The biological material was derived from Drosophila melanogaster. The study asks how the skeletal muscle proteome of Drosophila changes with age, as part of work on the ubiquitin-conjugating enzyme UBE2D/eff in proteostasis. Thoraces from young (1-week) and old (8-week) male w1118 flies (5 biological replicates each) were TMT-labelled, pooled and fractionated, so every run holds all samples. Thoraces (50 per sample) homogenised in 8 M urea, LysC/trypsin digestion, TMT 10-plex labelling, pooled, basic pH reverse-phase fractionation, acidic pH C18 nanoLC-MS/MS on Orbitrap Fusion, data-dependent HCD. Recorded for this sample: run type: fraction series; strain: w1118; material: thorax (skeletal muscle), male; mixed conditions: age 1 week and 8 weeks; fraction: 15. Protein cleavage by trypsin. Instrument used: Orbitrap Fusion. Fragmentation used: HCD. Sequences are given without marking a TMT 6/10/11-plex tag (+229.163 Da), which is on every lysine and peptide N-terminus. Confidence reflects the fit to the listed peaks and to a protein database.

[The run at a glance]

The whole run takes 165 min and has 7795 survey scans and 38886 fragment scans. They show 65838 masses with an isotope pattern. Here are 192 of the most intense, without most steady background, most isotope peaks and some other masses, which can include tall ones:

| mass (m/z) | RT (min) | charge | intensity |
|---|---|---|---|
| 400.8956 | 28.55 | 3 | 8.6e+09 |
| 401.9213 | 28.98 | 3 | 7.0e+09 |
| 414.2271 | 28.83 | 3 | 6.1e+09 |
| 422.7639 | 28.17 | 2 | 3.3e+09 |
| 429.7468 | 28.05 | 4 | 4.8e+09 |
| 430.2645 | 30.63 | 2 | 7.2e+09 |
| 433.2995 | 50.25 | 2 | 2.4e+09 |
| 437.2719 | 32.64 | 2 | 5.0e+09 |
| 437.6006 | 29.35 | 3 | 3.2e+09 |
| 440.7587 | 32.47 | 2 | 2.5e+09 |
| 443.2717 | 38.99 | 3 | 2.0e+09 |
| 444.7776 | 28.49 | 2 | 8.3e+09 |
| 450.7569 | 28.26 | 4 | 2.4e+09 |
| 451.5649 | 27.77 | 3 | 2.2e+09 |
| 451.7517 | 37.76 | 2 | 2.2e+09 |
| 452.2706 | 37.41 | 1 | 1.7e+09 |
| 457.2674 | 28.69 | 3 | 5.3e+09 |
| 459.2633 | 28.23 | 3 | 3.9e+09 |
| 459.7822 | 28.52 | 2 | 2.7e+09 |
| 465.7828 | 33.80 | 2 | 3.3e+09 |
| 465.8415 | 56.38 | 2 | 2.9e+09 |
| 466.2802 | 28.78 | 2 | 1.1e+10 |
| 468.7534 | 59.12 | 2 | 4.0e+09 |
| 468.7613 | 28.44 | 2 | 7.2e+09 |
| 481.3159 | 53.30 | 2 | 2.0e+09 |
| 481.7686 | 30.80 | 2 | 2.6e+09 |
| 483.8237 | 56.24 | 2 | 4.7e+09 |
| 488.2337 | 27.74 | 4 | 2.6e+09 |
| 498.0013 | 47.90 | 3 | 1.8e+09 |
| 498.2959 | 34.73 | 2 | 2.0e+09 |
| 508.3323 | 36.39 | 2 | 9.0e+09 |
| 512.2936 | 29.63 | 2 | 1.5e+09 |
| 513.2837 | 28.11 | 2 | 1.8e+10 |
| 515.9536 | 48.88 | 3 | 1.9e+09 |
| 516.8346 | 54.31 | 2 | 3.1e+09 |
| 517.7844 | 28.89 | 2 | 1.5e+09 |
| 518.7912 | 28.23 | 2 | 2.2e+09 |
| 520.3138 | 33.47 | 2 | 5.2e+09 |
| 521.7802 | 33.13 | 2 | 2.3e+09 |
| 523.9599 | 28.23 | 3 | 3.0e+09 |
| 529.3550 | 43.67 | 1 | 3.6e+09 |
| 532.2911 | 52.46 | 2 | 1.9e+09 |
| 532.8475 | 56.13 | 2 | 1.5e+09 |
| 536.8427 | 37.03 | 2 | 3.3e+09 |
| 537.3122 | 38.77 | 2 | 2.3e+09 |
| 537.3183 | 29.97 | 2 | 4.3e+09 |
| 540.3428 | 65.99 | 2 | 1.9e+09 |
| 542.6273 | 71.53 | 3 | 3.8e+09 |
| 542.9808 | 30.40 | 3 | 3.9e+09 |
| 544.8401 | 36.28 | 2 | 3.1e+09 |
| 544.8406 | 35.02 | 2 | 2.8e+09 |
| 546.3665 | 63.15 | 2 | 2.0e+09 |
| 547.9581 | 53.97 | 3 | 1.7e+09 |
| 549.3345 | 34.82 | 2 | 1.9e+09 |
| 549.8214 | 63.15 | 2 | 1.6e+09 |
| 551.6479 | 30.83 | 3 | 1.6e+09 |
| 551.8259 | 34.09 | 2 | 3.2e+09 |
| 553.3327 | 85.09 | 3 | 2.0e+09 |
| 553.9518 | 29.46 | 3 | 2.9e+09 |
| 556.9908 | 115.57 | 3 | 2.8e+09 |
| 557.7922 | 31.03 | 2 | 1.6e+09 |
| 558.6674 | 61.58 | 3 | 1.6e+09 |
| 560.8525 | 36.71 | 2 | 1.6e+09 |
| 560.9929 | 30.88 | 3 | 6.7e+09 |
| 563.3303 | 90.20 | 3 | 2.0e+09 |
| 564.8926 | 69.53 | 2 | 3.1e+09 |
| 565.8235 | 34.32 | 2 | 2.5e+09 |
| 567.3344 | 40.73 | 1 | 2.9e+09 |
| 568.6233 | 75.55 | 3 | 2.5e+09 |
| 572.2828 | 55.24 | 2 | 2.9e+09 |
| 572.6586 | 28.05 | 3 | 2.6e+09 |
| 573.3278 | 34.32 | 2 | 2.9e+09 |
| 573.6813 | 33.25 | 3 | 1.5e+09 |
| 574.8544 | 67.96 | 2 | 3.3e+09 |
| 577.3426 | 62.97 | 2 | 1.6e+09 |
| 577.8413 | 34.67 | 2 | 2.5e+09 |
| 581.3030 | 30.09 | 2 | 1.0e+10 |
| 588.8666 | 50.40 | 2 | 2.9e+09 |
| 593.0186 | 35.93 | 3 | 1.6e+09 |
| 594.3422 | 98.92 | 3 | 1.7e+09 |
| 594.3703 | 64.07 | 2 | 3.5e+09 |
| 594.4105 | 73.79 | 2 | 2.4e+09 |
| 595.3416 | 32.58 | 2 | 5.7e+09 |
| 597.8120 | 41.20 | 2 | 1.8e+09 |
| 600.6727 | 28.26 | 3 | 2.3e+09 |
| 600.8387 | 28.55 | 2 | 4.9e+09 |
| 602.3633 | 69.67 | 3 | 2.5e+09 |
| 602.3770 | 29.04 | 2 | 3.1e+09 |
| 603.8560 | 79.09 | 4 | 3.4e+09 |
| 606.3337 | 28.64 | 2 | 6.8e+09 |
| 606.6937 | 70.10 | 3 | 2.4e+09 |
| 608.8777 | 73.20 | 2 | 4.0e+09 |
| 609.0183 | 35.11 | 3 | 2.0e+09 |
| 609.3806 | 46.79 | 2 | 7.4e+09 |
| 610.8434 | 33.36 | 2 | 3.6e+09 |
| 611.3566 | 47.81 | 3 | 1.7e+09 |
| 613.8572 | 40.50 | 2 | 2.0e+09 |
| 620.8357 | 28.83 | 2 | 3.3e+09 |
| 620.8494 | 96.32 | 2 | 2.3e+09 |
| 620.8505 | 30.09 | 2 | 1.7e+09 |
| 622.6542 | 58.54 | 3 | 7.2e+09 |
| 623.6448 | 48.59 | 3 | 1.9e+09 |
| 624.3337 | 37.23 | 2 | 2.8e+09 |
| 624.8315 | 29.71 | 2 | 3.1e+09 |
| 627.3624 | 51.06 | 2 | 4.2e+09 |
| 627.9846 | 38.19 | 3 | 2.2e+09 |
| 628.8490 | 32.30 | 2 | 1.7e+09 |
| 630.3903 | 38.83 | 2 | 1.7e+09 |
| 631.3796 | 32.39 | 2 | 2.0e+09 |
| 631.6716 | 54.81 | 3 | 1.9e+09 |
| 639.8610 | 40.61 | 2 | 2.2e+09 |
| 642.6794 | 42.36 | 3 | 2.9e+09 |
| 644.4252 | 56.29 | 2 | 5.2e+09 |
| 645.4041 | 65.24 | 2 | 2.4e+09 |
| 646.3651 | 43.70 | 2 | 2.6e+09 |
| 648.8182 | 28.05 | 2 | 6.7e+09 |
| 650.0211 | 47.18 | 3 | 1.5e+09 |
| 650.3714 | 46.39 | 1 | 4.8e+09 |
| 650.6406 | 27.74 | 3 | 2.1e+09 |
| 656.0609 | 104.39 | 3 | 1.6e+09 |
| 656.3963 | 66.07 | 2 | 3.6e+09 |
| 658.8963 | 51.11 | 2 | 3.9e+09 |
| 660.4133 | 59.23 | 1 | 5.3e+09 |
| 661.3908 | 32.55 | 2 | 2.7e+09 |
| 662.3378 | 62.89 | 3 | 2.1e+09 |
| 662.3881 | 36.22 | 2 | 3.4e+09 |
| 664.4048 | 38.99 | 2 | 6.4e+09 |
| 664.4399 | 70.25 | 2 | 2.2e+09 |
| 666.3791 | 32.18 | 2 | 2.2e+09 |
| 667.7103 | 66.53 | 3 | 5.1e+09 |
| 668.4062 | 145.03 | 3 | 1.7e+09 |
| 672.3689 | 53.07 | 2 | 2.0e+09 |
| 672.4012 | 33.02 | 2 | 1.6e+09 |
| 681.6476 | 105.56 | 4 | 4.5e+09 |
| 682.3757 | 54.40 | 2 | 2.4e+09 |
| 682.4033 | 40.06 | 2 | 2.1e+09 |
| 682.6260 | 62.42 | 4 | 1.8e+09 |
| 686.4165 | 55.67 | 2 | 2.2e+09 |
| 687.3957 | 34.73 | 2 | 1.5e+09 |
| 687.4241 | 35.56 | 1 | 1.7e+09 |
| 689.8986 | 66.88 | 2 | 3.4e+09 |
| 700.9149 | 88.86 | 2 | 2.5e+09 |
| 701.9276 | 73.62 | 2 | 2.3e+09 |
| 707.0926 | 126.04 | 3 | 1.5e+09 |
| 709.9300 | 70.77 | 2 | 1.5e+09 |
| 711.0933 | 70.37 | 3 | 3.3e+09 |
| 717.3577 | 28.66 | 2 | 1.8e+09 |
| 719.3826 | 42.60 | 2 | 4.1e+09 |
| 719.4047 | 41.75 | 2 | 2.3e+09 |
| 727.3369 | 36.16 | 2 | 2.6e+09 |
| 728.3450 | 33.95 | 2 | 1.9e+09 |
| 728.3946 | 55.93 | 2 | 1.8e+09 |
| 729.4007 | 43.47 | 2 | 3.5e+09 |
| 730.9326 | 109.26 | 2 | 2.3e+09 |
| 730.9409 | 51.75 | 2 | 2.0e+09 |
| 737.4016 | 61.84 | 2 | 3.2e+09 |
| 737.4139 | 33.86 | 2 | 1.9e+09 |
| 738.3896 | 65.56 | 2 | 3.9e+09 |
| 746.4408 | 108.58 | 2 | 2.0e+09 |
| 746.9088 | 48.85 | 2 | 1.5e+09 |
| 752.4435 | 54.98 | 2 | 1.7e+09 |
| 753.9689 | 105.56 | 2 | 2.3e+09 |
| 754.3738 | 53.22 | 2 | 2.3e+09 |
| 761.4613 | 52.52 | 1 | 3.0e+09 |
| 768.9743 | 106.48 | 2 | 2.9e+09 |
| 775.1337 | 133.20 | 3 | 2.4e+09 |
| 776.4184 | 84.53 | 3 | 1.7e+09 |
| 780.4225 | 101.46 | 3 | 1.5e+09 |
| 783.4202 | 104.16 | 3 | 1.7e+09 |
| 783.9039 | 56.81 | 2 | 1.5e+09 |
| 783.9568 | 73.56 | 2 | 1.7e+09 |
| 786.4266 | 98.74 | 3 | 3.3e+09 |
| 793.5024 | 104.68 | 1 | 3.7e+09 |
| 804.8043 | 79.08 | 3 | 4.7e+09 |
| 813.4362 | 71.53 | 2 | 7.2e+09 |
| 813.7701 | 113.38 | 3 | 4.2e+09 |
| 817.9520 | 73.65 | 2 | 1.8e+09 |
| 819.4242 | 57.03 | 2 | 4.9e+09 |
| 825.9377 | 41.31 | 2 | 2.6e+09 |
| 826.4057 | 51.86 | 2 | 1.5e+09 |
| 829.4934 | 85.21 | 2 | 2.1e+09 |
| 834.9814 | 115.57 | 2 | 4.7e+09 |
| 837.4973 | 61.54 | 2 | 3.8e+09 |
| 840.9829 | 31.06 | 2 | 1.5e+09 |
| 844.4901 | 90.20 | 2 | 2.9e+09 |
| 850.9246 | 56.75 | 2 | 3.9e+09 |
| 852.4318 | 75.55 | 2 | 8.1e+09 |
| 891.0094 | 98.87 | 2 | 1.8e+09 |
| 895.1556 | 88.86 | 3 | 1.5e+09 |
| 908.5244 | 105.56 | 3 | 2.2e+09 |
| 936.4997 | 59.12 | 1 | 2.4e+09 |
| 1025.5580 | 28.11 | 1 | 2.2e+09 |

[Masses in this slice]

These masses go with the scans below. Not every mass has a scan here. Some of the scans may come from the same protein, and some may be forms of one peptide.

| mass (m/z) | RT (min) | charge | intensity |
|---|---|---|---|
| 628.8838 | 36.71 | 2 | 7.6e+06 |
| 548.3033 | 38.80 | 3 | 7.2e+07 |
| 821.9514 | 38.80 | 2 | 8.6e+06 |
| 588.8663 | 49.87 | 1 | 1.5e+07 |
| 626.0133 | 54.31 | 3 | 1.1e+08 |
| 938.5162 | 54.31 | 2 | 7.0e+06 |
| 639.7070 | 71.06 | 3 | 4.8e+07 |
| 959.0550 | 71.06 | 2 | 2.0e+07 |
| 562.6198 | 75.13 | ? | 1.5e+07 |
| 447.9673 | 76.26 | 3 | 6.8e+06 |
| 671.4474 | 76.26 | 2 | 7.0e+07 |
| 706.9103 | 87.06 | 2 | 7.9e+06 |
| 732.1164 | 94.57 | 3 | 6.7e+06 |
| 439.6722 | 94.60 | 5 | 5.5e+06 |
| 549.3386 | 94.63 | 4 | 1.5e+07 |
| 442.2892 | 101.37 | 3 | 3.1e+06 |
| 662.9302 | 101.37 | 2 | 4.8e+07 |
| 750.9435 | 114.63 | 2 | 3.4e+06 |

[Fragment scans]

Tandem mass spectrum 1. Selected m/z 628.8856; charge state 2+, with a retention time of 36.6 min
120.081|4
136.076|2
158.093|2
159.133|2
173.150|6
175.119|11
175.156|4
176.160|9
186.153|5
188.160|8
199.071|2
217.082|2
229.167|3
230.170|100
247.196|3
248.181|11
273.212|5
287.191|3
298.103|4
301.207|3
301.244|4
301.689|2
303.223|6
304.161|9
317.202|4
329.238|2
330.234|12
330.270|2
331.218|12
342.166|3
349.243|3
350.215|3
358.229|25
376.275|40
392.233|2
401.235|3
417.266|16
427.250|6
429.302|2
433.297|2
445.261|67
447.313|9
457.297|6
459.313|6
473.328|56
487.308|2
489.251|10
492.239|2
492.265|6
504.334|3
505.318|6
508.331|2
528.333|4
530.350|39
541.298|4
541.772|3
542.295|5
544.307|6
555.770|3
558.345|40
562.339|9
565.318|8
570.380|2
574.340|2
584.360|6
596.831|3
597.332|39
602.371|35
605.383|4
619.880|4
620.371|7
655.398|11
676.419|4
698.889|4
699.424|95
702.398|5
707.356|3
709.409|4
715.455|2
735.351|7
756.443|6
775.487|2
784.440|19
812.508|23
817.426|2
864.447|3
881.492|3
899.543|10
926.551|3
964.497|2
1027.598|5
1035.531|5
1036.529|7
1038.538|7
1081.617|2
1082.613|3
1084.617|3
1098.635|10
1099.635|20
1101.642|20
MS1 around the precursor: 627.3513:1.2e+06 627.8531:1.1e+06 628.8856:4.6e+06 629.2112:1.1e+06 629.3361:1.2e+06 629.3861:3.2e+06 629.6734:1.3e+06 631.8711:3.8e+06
Marked peaks: 230.170 is whole tag | 303.223 is a1 | 331.218 is b1 | 350.215 is y4++ | 376.275 is y1 | 417.266 is a2 | 427.250 is b2-H2O | 445.261 is b2 | 487.308 is y2-H2O | 505.318 is y2 | 530.350 is a3 | 558.345 is b3 | 584.360 is y3-H2O | 602.371 is y3 | 619.880 is precursor-H2O++ | 620.371 is precursor-NH3++ | 655.398 is b4 | 699.424 is y4 | 812.508 is y5 | 881.492 is b6 | 926.551 is y6
Match: TNLPPEK 0.99
Source protein: Dynein heavy chain, cytoplasmic (Dhc64C, P37276)

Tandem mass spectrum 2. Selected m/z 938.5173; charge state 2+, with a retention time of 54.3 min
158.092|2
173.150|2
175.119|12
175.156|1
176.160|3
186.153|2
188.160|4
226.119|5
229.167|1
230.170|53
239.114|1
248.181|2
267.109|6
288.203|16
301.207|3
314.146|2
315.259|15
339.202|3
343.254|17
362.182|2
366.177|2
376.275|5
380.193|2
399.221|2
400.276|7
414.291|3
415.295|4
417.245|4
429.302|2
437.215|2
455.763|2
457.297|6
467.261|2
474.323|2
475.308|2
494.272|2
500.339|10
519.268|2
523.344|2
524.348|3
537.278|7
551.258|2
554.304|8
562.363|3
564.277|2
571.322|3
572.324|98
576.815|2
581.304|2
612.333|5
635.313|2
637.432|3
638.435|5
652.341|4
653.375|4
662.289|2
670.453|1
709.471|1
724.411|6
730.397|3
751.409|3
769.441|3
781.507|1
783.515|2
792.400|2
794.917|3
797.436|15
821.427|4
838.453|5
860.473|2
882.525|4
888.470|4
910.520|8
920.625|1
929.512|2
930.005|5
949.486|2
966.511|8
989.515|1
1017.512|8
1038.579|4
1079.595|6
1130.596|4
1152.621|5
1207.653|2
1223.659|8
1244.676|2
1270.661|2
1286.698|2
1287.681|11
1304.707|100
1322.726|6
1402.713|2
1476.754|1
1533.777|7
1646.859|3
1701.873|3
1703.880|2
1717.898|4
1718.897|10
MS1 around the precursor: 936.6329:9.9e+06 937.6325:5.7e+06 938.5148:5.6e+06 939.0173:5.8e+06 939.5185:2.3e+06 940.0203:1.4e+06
Marked peaks: 158.092 is y1-NH3 | 175.119 is y1 | 226.119 is PQ internal | 230.170 is whole tag | 239.114 is HE-CO internal | 267.109 is HE internal | 288.203 is y2 | 314.146 is QNA internal | 315.259 is a1 | 339.202 is PQI internal | 343.254 is b1 | 362.182 is HEI-H2O internal | 366.177 is VHE internal | 380.193 is HEI internal | 400.276 is b2 | 417.245 is y3 | 429.302 is a3 | 437.215 is AVHE internal | 457.297 is b3 | 467.261 is PQIQ internal | 537.278 is y4-NH3 | 554.304 is y4 | 572.324 is b4 | 581.304 is PQIQN internal | 652.341 is PQIQNA internal | 653.375 is y5 | 724.411 is y6 | 730.397 is b12++ | 769.441 is a6 | 794.917 is b13++ | 797.436 is b6 | 821.427 is y7-NH3 | 838.453 is y7 | 882.525 is a7 | 910.520 is b7 | 929.512 is precursor-H2O++ | 930.005 is precursor-NH3++ | 949.486 is y8-NH3 | 966.511 is y8 | 1038.579 is b8 | 1079.595 is y9 | 1152.621 is b9 | 1207.653 is y10 | 1223.659 is b10 | 1286.698 is y11-H2O | 1287.681 is y11-NH3 | 1304.707 is y11 | 1322.726 is b11 | 1402.713 is y12-NH3 | 1476.754 is y13 | 1533.777 is y14
Match: LGGDPQIQNAVHEIR 0.99
Source protein: Dynein heavy chain, cytoplasmic (Dhc64C, P37276)

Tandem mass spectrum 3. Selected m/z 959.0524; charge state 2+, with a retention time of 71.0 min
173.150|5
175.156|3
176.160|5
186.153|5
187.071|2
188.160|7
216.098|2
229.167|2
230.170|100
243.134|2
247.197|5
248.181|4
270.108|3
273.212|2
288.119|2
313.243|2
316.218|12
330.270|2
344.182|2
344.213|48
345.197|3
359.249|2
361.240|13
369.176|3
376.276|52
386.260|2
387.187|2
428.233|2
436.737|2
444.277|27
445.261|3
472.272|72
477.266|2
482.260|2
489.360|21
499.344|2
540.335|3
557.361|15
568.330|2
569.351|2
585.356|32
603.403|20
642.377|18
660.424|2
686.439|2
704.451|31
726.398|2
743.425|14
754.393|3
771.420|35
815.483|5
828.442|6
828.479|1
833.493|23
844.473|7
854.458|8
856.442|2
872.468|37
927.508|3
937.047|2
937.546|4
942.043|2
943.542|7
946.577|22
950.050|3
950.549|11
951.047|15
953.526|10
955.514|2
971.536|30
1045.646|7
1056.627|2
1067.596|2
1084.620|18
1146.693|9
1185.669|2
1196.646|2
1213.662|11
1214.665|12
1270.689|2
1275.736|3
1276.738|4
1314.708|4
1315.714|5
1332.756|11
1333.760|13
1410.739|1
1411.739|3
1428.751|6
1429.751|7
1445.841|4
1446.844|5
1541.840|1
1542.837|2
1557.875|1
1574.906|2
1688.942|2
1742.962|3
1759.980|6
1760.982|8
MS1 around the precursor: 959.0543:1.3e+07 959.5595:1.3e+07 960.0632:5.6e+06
Marked peaks: 187.071 is GE internal | 216.098 is TN internal | 230.170 is whole tag | 243.134 is IE internal | 270.108 is GET-H2O internal | 288.119 is GET internal | 316.218 is a1 | 344.182 is IET internal | 344.213 is b1 | 359.249 is y1-NH3 | 376.276 is y1 | 387.187 is GETV internal | 444.277 is a2 | 472.272 is b2 | 489.360 is y2 | 557.361 is a3 | 568.330 is b3-NH3 | 585.356 is b3 | 603.403 is y3 | 642.377 is b4 | 686.439 is y4-H2O | 704.451 is y4 | 743.425 is a5 | 754.393 is b5-NH3 | 771.420 is b5 | 815.483 is y5-H2O | 833.493 is y5 | 844.473 is a6 | 854.458 is b6-H2O | 872.468 is b6 | 943.542 is a7 | 946.577 is y6 | 950.050 is precursor-H2O++ | 950.549 is precursor-NH3++ | 951.047 is precursor-NH3++ M+1 | 953.526 is b7-H2O | 971.536 is b7 | 1045.646 is y7 | 1056.627 is a8 | 1067.596 is b8-NH3 | 1084.620 is b8 | 1146.693 is y8 | 1185.669 is a9 | 1196.646 is b9-NH3 | 1213.662 is b9 | 1214.665 is b9 M+1 | 1275.736 is y9 | 1276.738 is y9 M+1 | 1314.708 is b10 | 1315.714 is b10 M+1 | 1332.756 is y10 | 1333.760 is y10 M+1 | 1410.739 is b11-H2O | 1411.739 is b11-NH3 | 1428.751 is b11 | 1429.751 is b11 M+1 | 1445.841 is y11 | 1446.844 is y11 M+1 | 1541.840 is b12 | 1542.837 is b12 M+1
Match: NQLGETVIETNLK 0.90
Source protein: Tyrosine--tRNA ligase, mitochondrial (TyrRS-m, Q9W107)

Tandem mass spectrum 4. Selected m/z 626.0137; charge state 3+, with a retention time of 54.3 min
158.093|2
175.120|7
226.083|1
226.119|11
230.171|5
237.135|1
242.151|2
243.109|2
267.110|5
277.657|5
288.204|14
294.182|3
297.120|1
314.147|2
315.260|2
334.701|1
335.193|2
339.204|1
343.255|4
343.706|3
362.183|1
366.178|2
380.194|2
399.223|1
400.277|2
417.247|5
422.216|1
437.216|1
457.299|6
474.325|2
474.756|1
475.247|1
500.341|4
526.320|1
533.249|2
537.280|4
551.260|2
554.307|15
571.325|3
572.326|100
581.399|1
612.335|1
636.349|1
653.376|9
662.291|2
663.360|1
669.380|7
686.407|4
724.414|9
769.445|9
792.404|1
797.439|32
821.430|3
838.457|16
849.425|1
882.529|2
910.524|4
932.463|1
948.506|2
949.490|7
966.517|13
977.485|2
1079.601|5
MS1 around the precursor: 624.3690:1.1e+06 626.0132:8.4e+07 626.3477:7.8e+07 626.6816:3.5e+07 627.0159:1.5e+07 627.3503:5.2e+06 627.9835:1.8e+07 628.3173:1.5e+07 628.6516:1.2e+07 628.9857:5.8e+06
Same neutral mass as scan 2, in a different charge state and at about the same time. The peaks in common include that scan's y2, y3, y4, y5, y6, y7, y8 and y9.
Marked peaks: 158.093 is y1-NH3 | 175.120 is y1 | 226.119 is PQ internal | 230.171 is whole tag | 237.135 is VH internal | 242.151 is QI internal | 243.109 is QN internal | 267.110 is HE internal | 277.657 is y4++ | 288.204 is y2 | 314.147 is QNA internal | 315.260 is a1 | 339.204 is PQI internal | 343.255 is b1 | 362.183 is HEI-H2O internal | 366.178 is VHE internal | 380.194 is HEI internal | 400.277 is b2 | 417.247 is y3 | 422.216 is NAVH internal | 437.216 is AVHE internal | 457.299 is b3 | 474.756 is y8-H2O++ | 475.247 is y8-NH3++ | 537.280 is y4-NH3 | 554.307 is y4 | 572.326 is b4 | 636.349 is y5-NH3 | 653.376 is y5 | 669.380 is b5 | 724.414 is y6 | 769.445 is a6 | 797.439 is b6 | 821.430 is y7-NH3 | 838.457 is y7 | 882.529 is a7 | 910.524 is b7 | 948.506 is y8-H2O | 949.490 is y8-NH3 | 966.517 is y8 | 1079.601 is y9
Match: LGGDPQIQNAVHEIR 0.99
Source protein: Dynein heavy chain, cytoplasmic (Dhc64C, P37276)

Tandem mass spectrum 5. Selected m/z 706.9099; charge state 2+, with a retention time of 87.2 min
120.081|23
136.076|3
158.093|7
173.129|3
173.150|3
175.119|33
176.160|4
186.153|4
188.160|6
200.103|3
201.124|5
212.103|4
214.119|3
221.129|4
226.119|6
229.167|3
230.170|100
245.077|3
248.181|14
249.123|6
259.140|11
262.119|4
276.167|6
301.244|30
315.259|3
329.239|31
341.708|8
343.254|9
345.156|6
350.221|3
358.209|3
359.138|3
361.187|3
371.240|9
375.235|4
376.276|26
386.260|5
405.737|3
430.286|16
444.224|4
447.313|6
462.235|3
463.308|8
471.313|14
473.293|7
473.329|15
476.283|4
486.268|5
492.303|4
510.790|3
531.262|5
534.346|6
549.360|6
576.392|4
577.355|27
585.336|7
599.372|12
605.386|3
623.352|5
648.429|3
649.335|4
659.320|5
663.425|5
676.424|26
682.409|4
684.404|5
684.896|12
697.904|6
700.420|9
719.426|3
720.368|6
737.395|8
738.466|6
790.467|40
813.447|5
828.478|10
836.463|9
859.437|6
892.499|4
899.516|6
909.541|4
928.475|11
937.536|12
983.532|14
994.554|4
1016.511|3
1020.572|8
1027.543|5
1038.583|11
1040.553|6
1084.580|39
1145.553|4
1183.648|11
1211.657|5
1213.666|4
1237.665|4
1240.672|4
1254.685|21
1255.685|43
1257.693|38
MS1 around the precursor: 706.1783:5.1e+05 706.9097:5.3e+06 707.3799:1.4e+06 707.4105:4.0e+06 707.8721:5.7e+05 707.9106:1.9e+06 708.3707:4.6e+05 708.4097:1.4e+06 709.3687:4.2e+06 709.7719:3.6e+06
Marked peaks: 120.081 is imm. F | 158.093 is y1-NH3 | 175.119 is y1 | 230.170 is whole tag | 259.140 is y2-NH3 | 276.167 is y2 | 301.244 is a1 | 329.239 is b1 | 358.209 is y3-NH3 | 361.187 is FVN internal | 375.235 is y3 | 430.286 is b2 | 462.235 is TFVN internal | 476.283 is y4 | 549.360 is a3 | 577.355 is b3 | 623.352 is y5 | 648.429 is a4 | 676.424 is b4 | 697.904 is precursor-H2O++ | 720.368 is y6-NH3 | 737.395 is y6 | 790.467 is b5 | 836.463 is y7 | 909.541 is a6 | 937.536 is b6 | 983.532 is y8 | 1020.572 is b7-H2O | 1038.583 is b7 | 1084.580 is y9
Match: VTFVNFTVTR 0.99
Source protein: Dynein heavy chain, cytoplasmic (Dhc64C, P37276)

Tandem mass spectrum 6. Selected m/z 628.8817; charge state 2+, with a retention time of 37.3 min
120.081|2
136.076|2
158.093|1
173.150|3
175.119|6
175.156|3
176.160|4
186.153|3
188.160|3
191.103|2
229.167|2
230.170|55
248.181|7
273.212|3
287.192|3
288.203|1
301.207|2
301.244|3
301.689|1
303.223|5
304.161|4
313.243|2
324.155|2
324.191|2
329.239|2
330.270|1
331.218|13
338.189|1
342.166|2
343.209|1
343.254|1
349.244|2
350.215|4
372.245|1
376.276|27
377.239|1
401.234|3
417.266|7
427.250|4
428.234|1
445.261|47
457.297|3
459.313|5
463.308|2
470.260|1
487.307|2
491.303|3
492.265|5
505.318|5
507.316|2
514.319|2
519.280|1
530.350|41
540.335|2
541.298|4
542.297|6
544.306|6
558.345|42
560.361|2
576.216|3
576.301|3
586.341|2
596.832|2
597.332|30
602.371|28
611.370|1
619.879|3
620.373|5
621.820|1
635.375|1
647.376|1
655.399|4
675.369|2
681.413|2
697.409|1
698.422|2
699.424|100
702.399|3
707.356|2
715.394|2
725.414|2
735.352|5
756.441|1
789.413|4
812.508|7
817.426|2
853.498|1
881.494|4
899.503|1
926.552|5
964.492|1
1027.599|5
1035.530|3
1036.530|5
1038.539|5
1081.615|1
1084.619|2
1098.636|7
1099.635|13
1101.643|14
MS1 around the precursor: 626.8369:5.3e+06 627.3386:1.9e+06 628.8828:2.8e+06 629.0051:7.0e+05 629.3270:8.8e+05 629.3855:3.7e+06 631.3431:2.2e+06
Same precursor as scan 1. The peaks in common include scan 1's b6, y1, y2, y3, y4, y4++, y5 and y6.
Marked peaks: 230.170 is whole tag | 303.223 is a1 | 324.155 is PPE internal | 331.218 is b1 | 350.215 is y4++ | 376.276 is y1 | 417.266 is a2 | 427.250 is b2-H2O | 428.234 is b2-NH3 | 445.261 is b2 | 487.307 is y2-H2O | 505.318 is y2 | 530.350 is a3 | 540.335 is b3-H2O | 558.345 is b3 | 602.371 is y3 | 619.879 is precursor-H2O++ | 620.373 is precursor-NH3++ | 655.399 is b4 | 681.413 is y4-H2O | 699.424 is y4 | 812.508 is y5 | 853.498 is a6 | 881.494 is b6 | 926.552 is y6
Match: TNLPPEK 0.90
Source protein: Dynein heavy chain, cytoplasmic (Dhc64C, P37276)

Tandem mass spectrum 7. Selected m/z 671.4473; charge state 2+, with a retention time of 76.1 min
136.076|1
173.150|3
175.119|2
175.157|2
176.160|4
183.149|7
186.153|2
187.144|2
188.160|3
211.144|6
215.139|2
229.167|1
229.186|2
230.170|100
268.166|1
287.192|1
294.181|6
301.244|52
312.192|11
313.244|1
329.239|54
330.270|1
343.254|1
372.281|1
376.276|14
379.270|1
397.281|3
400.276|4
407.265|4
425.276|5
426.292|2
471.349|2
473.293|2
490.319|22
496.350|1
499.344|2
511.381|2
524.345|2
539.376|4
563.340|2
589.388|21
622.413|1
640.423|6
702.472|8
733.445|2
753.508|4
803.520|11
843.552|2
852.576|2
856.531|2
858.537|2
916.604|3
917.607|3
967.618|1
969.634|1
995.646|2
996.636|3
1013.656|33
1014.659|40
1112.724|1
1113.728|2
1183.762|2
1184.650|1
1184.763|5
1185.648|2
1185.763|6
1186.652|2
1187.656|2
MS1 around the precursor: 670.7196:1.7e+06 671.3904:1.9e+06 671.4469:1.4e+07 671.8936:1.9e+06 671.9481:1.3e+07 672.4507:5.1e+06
Marked peaks: 183.149 is PL-CO internal | 187.144 is LT-CO internal | 211.144 is PL internal | 215.139 is LT internal | 230.170 is whole tag | 294.181 is PLT-H2O internal | 301.244 is a1 | 312.192 is PLT internal | 329.239 is b1 | 376.276 is y1 | 425.276 is PLTI internal | 426.292 is b2 | 473.293 is y2-NH3 | 490.319 is y2 | 511.381 is a3 | 524.345 is PLTIV internal | 539.376 is b3 | 589.388 is y3 | 622.413 is b4-H2O | 640.423 is b4 | 702.472 is y4 | 753.508 is b5 | 803.520 is y5 | 852.576 is b6 | 916.604 is y6 | 917.607 is y6 M+1 | 995.646 is y7-H2O | 996.636 is y7-NH3 | 1013.656 is y7 | 1014.659 is y7 M+1
Match: VPLTIVNK 0.99
Source protein: Dynein heavy chain, cytoplasmic (Dhc64C, P37276)

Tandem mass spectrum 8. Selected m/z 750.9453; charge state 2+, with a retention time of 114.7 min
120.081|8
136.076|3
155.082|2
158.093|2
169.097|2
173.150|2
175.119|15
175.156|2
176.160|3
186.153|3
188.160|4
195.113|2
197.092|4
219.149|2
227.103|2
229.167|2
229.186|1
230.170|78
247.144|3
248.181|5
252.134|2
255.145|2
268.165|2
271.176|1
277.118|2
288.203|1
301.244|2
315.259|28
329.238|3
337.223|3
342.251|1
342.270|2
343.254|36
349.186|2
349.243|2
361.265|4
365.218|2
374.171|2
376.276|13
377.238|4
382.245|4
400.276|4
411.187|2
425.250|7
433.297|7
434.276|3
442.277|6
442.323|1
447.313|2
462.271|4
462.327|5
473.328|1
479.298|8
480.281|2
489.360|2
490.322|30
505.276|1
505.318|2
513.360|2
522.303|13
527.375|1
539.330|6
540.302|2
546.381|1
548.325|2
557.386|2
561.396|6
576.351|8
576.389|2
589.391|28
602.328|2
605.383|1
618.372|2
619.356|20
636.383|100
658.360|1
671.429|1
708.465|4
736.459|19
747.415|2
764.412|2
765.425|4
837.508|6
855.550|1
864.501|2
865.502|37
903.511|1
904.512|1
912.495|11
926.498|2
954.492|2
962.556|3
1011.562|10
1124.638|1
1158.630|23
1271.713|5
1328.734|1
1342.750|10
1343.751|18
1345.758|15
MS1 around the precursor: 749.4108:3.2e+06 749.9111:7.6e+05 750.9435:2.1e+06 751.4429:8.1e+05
Marked peaks: 120.081 is imm. F | 155.082 is PG internal | 158.093 is y1-NH3 | 175.119 is y1 | 195.113 is PP internal | 219.149 is FV-CO internal | 227.103 is EP internal | 230.170 is whole tag | 247.144 is FV internal | 252.134 is PPG internal | 268.165 is PGI internal | 271.176 is y2-NH3 | 277.118 is FE internal | 288.203 is y2 | 315.259 is a1 | 343.254 is b1 | 349.186 is PPPG internal | 365.218 is PPGI internal | 374.171 is FEP internal | 425.250 is y4-NH3 | 442.277 is y4 | 462.271 is PPPGI internal | 462.327 is a2 | 490.322 is b2 | 522.303 is y5-NH3 | 539.330 is y5 | 561.396 is a3 | 589.391 is b3 | 619.356 is y6-NH3 | 636.383 is y6 | 708.465 is a4 | 736.459 is b4 | 747.415 is y7-H2O | 765.425 is y7 | 837.508 is a5 | 865.502 is b5 | 912.495 is y8 | 962.556 is b6 | 1011.562 is y9 | 1158.630 is y10
Match: IFVFEPPPGIR 0.99
Source protein: Dynein heavy chain, cytoplasmic (Dhc64C, P37276)

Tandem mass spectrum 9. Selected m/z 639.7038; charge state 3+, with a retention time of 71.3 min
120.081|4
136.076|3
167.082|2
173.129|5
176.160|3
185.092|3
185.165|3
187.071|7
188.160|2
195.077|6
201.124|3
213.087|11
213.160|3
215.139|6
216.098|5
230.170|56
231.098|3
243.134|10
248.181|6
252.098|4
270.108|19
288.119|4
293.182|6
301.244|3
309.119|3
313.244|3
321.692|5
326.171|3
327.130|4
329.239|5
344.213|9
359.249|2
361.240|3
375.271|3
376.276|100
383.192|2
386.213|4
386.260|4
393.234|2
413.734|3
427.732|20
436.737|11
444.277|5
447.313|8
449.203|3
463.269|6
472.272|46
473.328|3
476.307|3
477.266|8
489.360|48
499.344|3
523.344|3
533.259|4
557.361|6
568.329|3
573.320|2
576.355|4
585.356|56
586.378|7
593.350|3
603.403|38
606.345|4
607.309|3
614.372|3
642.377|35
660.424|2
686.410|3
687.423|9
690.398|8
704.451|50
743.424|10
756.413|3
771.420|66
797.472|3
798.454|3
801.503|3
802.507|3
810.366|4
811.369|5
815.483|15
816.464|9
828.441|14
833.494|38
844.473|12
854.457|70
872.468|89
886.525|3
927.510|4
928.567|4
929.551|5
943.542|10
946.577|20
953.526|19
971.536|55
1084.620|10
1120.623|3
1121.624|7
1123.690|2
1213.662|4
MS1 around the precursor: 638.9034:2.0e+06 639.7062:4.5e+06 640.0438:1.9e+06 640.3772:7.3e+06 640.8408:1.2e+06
Same neutral mass as scan 3, in a different charge state and at about the same time. Recurring here: scan 3's b8, b9, y1, y2, y3, y4, y5 and y6.
Marked peaks: 173.129 is TV-CO internal | 185.165 is VI-CO internal | 187.071 is GE internal | 201.124 is TV internal | 213.087 is ET-H2O internal | 213.160 is VI internal | 215.139 is IE-CO internal | 216.098 is TN internal | 230.170 is whole tag | 231.098 is ET internal | 243.134 is IE internal | 270.108 is GET-H2O internal | 288.119 is GET internal | 344.213 is b1 | 359.249 is y1-NH3 | 376.276 is y1 | 444.277 is a2 | 472.272 is b2 | 489.360 is y2 | 557.361 is a3 | 568.329 is b3-NH3 | 585.356 is b3 | 586.378 is y3-NH3 | 603.403 is y3 | 642.377 is b4 | 687.423 is y4-NH3 | 704.451 is y4 | 743.424 is a5 | 771.420 is b5 | 815.483 is y5-H2O | 816.464 is y5-NH3 | 833.494 is y5 | 844.473 is a6 | 854.457 is b6-H2O | 872.468 is b6 | 928.567 is y6-H2O | 929.551 is y6-NH3 | 943.542 is a7 | 946.577 is y6 | 953.526 is b7-H2O | 971.536 is b7 | 1084.620 is b8 | 1213.662 is b9
Match: NQLGETVIETNLK 0.90
Source protein: Tyrosine--tRNA ligase, mitochondrial (TyrRS-m, Q9W107)

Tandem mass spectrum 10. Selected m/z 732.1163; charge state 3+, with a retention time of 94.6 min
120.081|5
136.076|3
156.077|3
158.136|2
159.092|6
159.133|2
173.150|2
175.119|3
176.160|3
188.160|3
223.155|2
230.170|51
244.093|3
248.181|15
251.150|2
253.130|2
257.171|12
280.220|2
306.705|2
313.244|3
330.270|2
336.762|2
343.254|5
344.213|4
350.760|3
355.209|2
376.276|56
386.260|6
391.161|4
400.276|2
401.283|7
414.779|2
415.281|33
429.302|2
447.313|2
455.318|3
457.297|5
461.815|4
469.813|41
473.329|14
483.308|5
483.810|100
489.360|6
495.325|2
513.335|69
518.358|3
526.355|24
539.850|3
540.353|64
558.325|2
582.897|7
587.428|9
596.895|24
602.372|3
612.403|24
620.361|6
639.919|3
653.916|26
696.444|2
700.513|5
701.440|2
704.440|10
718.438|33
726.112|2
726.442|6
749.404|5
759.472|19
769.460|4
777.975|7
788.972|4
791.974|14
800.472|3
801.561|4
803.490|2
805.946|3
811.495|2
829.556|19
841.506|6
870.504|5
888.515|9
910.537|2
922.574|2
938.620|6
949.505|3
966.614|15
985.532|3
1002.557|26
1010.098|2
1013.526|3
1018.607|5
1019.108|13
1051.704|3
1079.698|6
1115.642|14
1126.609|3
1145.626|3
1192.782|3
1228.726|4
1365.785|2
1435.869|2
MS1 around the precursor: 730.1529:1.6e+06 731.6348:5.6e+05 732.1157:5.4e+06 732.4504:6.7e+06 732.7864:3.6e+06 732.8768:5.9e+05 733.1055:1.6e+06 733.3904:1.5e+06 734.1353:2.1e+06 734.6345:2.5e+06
Marked peaks: 120.081 is imm. F | 223.155 is HL-CO internal | 230.170 is whole tag | 244.093 is NE internal | 251.150 is HL internal | 257.171 is y2++ | 306.705 is y3++ | 350.760 is b2++ | 376.276 is y1 | 391.161 is NEF internal | 415.281 is b3++ | 483.810 is b4++ | 495.325 is y2-H2O | 513.335 is y2 | 540.353 is b5++ | 558.325 is y7++ | 587.428 is b1 | 596.895 is b6++ | 612.403 is y3 | 653.916 is b7++ | 700.513 is b2 | 718.438 is b8++ | 726.112 is precursor-H2O+++ | 726.442 is precursor-NH3+++ | 759.472 is y4 | 791.974 is b9++ | 801.561 is a3 | 829.556 is b3 | 841.506 is b10++ | 870.504 is y5-H2O | 888.515 is y5 | 938.620 is a4 | 966.614 is b4 | 985.532 is y6-NH3 | 1002.557 is y6 | 1051.704 is a5 | 1079.698 is b5 | 1115.642 is y7 | 1192.782 is b6 | 1228.726 is y8 | 1365.785 is y9 | 1435.869 is b8
Match: KLEHLINEFVHK 0.99
Source protein: Dynein heavy chain, cytoplasmic (Dhc64C, P37276)

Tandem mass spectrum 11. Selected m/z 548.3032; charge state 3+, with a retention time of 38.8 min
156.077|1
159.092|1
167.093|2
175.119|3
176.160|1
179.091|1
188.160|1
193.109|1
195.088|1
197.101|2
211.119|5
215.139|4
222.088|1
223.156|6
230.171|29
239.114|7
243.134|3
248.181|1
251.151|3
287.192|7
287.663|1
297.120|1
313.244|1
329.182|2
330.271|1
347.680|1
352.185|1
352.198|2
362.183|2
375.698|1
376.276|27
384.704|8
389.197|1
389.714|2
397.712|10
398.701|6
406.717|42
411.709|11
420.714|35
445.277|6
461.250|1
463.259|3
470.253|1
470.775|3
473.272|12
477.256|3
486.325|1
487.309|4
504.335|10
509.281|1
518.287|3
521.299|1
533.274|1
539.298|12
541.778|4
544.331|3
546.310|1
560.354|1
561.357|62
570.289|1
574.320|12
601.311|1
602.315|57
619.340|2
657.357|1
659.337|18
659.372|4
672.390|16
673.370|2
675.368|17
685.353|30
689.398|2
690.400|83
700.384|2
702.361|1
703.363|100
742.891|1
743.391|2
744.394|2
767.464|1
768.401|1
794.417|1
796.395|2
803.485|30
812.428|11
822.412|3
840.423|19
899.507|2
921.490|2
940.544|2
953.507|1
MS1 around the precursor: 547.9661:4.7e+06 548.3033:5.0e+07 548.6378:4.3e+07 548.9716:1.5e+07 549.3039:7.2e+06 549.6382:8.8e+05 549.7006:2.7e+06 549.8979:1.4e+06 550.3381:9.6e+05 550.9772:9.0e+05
Marked peaks: 159.092 is imm. W | 211.119 is TH-CO internal | 215.139 is IE-CO internal | 223.156 is HI-CO internal | 230.171 is whole tag | 239.114 is TH internal | 243.134 is IE internal | 251.151 is HI internal | 287.192 is b1 | 352.198 is THI internal | 376.276 is y1 | 411.709 is b5-H2O++ | 420.714 is b5++ | 445.277 is a2 | 470.775 is y6++ | 473.272 is b2 | 477.256 is b6++ | 486.325 is y2-H2O | 487.309 is y2-NH3 | 504.335 is y2 | 521.299 is y7++ | 541.778 is b7++ | 544.331 is y3-NH3 | 561.357 is y3 | 570.289 is b8++ | 574.320 is a3 | 602.315 is b3 | 672.390 is y4-H2O | 673.370 is y4-NH3 | 675.368 is a4 | 685.353 is b4-H2O | 690.400 is y4 | 703.363 is b4 | 803.485 is y5 | 812.428 is a5 | 822.412 is b5-H2O | 840.423 is b5 | 940.544 is y6 | 953.507 is b6
Match: GWETHIEGQK 0.99
Source protein: Dynein heavy chain, cytoplasmic (Dhc64C, P37276)

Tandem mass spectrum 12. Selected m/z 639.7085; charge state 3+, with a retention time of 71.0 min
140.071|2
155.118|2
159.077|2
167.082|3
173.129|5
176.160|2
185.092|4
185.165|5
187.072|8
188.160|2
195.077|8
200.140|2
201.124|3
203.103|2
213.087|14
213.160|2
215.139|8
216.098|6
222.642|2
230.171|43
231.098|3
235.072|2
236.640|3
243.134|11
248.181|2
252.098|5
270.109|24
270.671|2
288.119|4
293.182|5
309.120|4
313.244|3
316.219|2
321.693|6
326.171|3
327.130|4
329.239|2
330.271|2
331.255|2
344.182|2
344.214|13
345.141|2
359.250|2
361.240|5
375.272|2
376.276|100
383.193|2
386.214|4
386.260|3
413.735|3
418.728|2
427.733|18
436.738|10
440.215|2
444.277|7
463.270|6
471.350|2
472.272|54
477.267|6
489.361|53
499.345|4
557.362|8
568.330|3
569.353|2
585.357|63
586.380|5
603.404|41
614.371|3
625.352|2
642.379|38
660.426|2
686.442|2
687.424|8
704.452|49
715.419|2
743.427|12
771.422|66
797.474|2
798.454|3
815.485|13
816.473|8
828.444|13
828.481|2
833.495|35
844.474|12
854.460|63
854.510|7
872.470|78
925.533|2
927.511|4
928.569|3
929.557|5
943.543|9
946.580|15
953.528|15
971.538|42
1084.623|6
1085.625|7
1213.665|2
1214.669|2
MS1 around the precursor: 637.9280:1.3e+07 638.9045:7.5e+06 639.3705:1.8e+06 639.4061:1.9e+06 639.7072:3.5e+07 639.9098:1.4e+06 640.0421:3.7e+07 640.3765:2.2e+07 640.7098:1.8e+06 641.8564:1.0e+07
Same neutral mass as scan 3, in a different charge state and at about the same time. Recurring here: scan 3's b8, b9, y1, y2, y3, y4, y5 and y6.
Marked peaks: 159.077 is GE-CO internal | 173.129 is TV-CO internal | 185.165 is VI-CO internal | 187.072 is GE internal | 201.124 is TV internal | 203.103 is ET-CO internal | 213.087 is ET-H2O internal | 213.160 is VI internal | 215.139 is IE-CO internal | 216.098 is TN internal | 230.171 is whole tag | 231.098 is ET internal | 243.134 is IE internal | 270.109 is GET-H2O internal | 288.119 is GET internal | 316.219 is a1 | 326.171 is IET-H2O internal | 327.130 is ETN-H2O internal | 344.182 is IET internal | 344.214 is b1 | 345.141 is ETN internal | 359.250 is y1-NH3 | 376.276 is y1 | 444.277 is a2 | 471.350 is y2-H2O | 472.272 is b2 | 489.361 is y2 | 557.362 is a3 | 568.330 is b3-NH3 | 585.357 is b3 | 586.380 is y3-NH3 | 603.404 is y3 | 625.352 is b4-NH3 | 642.379 is b4 | 686.442 is y4-H2O | 687.424 is y4-NH3 | 704.452 is y4 | 743.427 is a5 | 771.422 is b5 | 815.485 is y5-H2O | 816.473 is y5-NH3 | 833.495 is y5 | 844.474 is a6 | 854.460 is b6-H2O | 872.470 is b6 | 928.569 is y6-H2O | 929.557 is y6-NH3 | 943.543 is a7 | 946.580 is y6 | 953.528 is b7-H2O | 971.538 is b7 | 1084.623 is b8 | 1085.625 is b8 M+1 | 1213.665 is b9 | 1214.669 is b9 M+1
Match: NQLGETVIETNLK 0.99
Source protein: Tyrosine--tRNA ligase, mitochondrial (TyrRS-m, Q9W107)

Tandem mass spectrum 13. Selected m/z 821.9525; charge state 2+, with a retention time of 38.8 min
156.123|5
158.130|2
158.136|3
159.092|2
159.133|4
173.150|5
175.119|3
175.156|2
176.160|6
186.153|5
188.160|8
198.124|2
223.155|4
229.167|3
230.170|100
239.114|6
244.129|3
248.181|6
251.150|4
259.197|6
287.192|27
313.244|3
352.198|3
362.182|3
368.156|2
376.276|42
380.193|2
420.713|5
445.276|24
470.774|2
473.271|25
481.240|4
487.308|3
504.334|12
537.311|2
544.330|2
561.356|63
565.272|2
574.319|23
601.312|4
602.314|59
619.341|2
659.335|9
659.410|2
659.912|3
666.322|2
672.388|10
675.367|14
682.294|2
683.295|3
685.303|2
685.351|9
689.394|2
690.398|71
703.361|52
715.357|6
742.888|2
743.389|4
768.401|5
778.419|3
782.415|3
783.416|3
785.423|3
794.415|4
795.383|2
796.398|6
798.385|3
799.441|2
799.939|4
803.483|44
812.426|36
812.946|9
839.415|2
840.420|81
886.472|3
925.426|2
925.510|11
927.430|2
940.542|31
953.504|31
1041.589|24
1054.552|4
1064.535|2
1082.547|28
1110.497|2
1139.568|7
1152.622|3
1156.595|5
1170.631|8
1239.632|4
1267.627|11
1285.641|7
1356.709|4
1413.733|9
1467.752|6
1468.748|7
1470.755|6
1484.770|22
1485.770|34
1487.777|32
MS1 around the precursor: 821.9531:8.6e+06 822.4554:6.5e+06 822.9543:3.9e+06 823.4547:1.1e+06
Same neutral mass as scan 11, in a different charge state and at about the same time. Shared peaks include scan 11's b6, y1, y2, y3, y4, y5, y6 and y6++.
Marked peaks: 159.092 is imm. W | 223.155 is HI-CO internal | 230.170 is whole tag | 239.114 is TH internal | 251.150 is HI internal | 259.197 is a1 | 287.192 is b1 | 352.198 is THI internal | 362.182 is HIE-H2O internal | 368.156 is ETH internal | 376.276 is y1 | 380.193 is HIE internal | 420.713 is b5++ | 445.276 is a2 | 470.774 is y6++ | 473.271 is b2 | 481.240 is ETHI internal | 487.308 is y2-NH3 | 504.334 is y2 | 544.330 is y3-NH3 | 561.356 is y3 | 574.319 is a3 | 602.314 is b3 | 672.388 is y4-H2O | 675.367 is a4 | 685.351 is b4-H2O | 690.398 is y4 | 703.361 is b4 | 803.483 is y5 | 812.426 is a5 | 812.946 is precursor-H2O++ | 840.420 is b5 | 925.510 is a6 | 940.542 is y6 | 953.504 is b6 | 1041.589 is y7 | 1054.552 is a7 | 1064.535 is b7-H2O | 1082.547 is b7 | 1139.568 is b8 | 1152.622 is y8-H2O | 1170.631 is y8 | 1239.632 is a9 | 1267.627 is b9 | 1356.709 is y9
Match: GWETHIEGQK 0.99
Source protein: Dynein heavy chain, cytoplasmic (Dhc64C, P37276)

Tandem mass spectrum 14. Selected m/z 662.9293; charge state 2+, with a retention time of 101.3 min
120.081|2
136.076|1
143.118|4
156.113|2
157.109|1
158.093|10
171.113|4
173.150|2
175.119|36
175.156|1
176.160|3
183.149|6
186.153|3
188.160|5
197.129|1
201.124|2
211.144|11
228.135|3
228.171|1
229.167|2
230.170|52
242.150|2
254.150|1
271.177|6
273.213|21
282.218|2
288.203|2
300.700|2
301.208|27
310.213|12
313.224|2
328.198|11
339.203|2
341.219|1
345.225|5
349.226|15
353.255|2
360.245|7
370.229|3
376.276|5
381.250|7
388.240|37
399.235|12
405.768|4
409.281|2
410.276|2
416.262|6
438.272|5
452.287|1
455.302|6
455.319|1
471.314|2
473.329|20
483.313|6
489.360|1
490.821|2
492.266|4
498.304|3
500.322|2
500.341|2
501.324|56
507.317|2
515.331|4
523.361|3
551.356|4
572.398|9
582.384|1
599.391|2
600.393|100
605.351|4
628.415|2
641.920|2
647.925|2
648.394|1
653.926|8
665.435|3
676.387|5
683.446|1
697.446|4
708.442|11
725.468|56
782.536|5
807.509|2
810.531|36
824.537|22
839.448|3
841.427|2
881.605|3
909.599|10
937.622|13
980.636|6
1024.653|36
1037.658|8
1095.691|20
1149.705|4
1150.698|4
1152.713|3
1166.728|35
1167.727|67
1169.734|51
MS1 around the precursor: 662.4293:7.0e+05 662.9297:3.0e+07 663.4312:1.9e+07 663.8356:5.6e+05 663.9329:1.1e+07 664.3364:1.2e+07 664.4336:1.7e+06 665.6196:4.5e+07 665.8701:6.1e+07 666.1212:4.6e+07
Marked peaks: 143.118 is VA-CO internal | 157.109 is y1-H2O | 158.093 is y1-NH3 | 171.113 is VA internal | 175.119 is y1 | 183.149 is PL-CO internal | 197.129 is VP internal | 201.124 is SI internal | 211.144 is PL internal | 228.135 is VAG internal | 230.170 is whole tag | 242.150 is AGL internal | 271.177 is y2-NH3 | 273.213 is a1 | 288.203 is y2 | 301.208 is b1 | 310.213 is IVP internal | 328.198 is y3-NH3 | 341.219 is LVAG internal | 345.225 is y3 | 360.245 is a2 | 370.229 is b2-H2O | 381.250 is PLVA internal | 388.240 is b2 | 399.235 is y4-NH3 | 409.281 is VPLV internal | 416.262 is y4 | 438.272 is PLVAG internal | 473.329 is a3 | 483.313 is b3-H2O | 498.304 is y5-NH3 | 501.324 is b3 | 515.331 is y5 | 551.356 is PLVAGL internal | 572.398 is a4 | 582.384 is b4-H2O | 600.393 is b4 | 628.415 is y6 | 653.926 is precursor-H2O++ | 697.446 is b5 | 708.442 is y7-NH3 | 725.468 is y7 | 782.536 is a6 | 807.509 is y8-NH3 | 810.531 is b6 | 824.537 is y8 | 881.605 is a7 | 909.599 is b7 | 937.622 is y9 | 980.636 is b8 | 1024.653 is y10 | 1037.658 is b9
Match: ASIVPLVAGLR 0.99
Source protein: Dynein heavy chain, cytoplasmic (Dhc64C, P37276)

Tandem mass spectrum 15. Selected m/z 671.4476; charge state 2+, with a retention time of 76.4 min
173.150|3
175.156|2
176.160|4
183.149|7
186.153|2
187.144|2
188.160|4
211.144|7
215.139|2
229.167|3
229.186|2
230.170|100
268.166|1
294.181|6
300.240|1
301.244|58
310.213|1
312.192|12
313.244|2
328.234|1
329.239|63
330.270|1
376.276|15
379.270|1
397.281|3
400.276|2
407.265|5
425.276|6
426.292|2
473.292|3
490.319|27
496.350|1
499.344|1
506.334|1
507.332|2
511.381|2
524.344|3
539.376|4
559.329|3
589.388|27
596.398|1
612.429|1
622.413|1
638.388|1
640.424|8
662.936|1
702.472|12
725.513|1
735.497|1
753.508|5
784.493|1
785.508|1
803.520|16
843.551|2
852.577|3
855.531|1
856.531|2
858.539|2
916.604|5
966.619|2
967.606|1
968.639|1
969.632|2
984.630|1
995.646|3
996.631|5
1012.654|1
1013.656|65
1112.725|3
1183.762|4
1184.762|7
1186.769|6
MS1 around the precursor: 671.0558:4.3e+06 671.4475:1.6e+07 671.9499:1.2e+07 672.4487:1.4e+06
The same precursor as scan 7 and at about the same time. The peaks in common include scan 7's b6, y1, y2, y3, y4, y5, y6 and y7.
Marked peaks: 183.149 is PL-CO internal | 187.144 is LT-CO internal | 211.144 is PL internal | 215.139 is LT internal | 230.170 is whole tag | 294.181 is PLT-H2O internal | 301.244 is a1 | 312.192 is PLT internal | 329.239 is b1 | 376.276 is y1 | 425.276 is PLTI internal | 426.292 is b2 | 473.292 is y2-NH3 | 490.319 is y2 | 507.332 is y7++ | 511.381 is a3 | 524.344 is PLTIV internal | 539.376 is b3 | 589.388 is y3 | 612.429 is a4 | 622.413 is b4-H2O | 638.388 is PLTIVN internal | 640.424 is b4 | 662.936 is precursor-NH3++ | 702.472 is y4 | 725.513 is a5 | 735.497 is b5-H2O | 753.508 is b5 | 785.508 is y5-H2O | 803.520 is y5 | 852.577 is b6 | 916.604 is y6 | 966.619 is b7 | 995.646 is y7-H2O | 996.631 is y7-NH3 | 1013.656 is y7
Match: VPLTIVNK 0.99
Source protein: Dynein heavy chain, cytoplasmic (Dhc64C, P37276)

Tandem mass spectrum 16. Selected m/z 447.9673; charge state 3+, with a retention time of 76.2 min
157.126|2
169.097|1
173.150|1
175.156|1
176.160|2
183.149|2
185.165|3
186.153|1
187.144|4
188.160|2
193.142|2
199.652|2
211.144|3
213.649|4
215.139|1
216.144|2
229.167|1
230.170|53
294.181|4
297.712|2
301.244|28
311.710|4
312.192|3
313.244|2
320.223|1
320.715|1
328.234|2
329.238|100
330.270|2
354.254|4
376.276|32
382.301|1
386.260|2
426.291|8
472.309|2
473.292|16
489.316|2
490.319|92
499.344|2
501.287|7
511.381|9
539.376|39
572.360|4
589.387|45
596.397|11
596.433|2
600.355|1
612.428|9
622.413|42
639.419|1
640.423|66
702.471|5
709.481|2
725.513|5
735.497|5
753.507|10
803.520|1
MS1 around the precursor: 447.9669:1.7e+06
Same neutral mass as scan 7, at another charge and at about the same time. Shared peaks include that scan's b3, b4, b5, y1, y2, y3, y4 and y5.
Marked peaks: 183.149 is PL-CO internal | 187.144 is LT-CO internal | 211.144 is PL internal | 215.139 is LT internal | 230.170 is whole tag | 294.181 is PLT-H2O internal | 301.244 is a1 | 312.192 is PLT internal | 329.238 is b1 | 376.276 is y1 | 426.291 is b2 | 472.309 is y2-H2O | 473.292 is y2-NH3 | 490.319 is y2 | 511.381 is a3 | 539.376 is b3 | 572.360 is y3-NH3 | 589.387 is y3 | 612.428 is a4 | 622.413 is b4-H2O | 640.423 is b4 | 702.471 is y4 | 725.513 is a5 | 735.497 is b5-H2O | 753.507 is b5 | 803.520 is y5
Match: VPLTIVNK 0.99
Source protein: Dynein heavy chain, cytoplasmic (Dhc64C, P37276)

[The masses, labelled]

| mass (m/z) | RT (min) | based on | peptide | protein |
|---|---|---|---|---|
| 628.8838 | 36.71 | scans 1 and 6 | TNLPPEK | Dhc64C |
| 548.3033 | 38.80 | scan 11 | GWETHIEGQK | Dhc64C |
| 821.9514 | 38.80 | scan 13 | GWETHIEGQK | Dhc64C |
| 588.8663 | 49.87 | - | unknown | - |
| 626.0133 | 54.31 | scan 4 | LGGDPQIQNAVHEIR | Dhc64C |
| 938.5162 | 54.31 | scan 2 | LGGDPQIQNAVHEIR | Dhc64C |
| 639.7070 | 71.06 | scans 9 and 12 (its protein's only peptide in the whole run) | NQLGETVIETNLK | TyrRS-m (rests on one peptide) |
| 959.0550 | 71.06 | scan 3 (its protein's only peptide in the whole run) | NQLGETVIETNLK | TyrRS-m (rests on one peptide) |
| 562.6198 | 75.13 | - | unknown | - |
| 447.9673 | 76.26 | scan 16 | VPLTIVNK | Dhc64C |
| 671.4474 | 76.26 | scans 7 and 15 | VPLTIVNK | Dhc64C |
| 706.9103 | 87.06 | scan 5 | VTFVNFTVTR | Dhc64C |
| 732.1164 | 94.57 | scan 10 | KLEHLINEFVHK | Dhc64C |
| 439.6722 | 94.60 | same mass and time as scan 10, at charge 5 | KLEHLINEFVHK | Dhc64C |
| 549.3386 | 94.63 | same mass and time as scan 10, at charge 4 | KLEHLINEFVHK | Dhc64C |
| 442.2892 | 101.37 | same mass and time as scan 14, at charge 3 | ASIVPLVAGLR | Dhc64C |
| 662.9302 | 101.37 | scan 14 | ASIVPLVAGLR | Dhc64C |
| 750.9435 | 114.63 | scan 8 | IFVFEPPPGIR | Dhc64C |

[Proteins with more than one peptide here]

- Scans 1, 2, 4, 5, 6, 7, 8, 10, 11, 13, 14, 15 and 16: 8 peptides of Dynein heavy chain, cytoplasmic (Dhc64C, P37276). These scans cover residues 666-675, 754-761, 793-803, 943-957, 1796-1807, 3682-3691, 4128-4138 and 4215-4221 of its 4639 residues.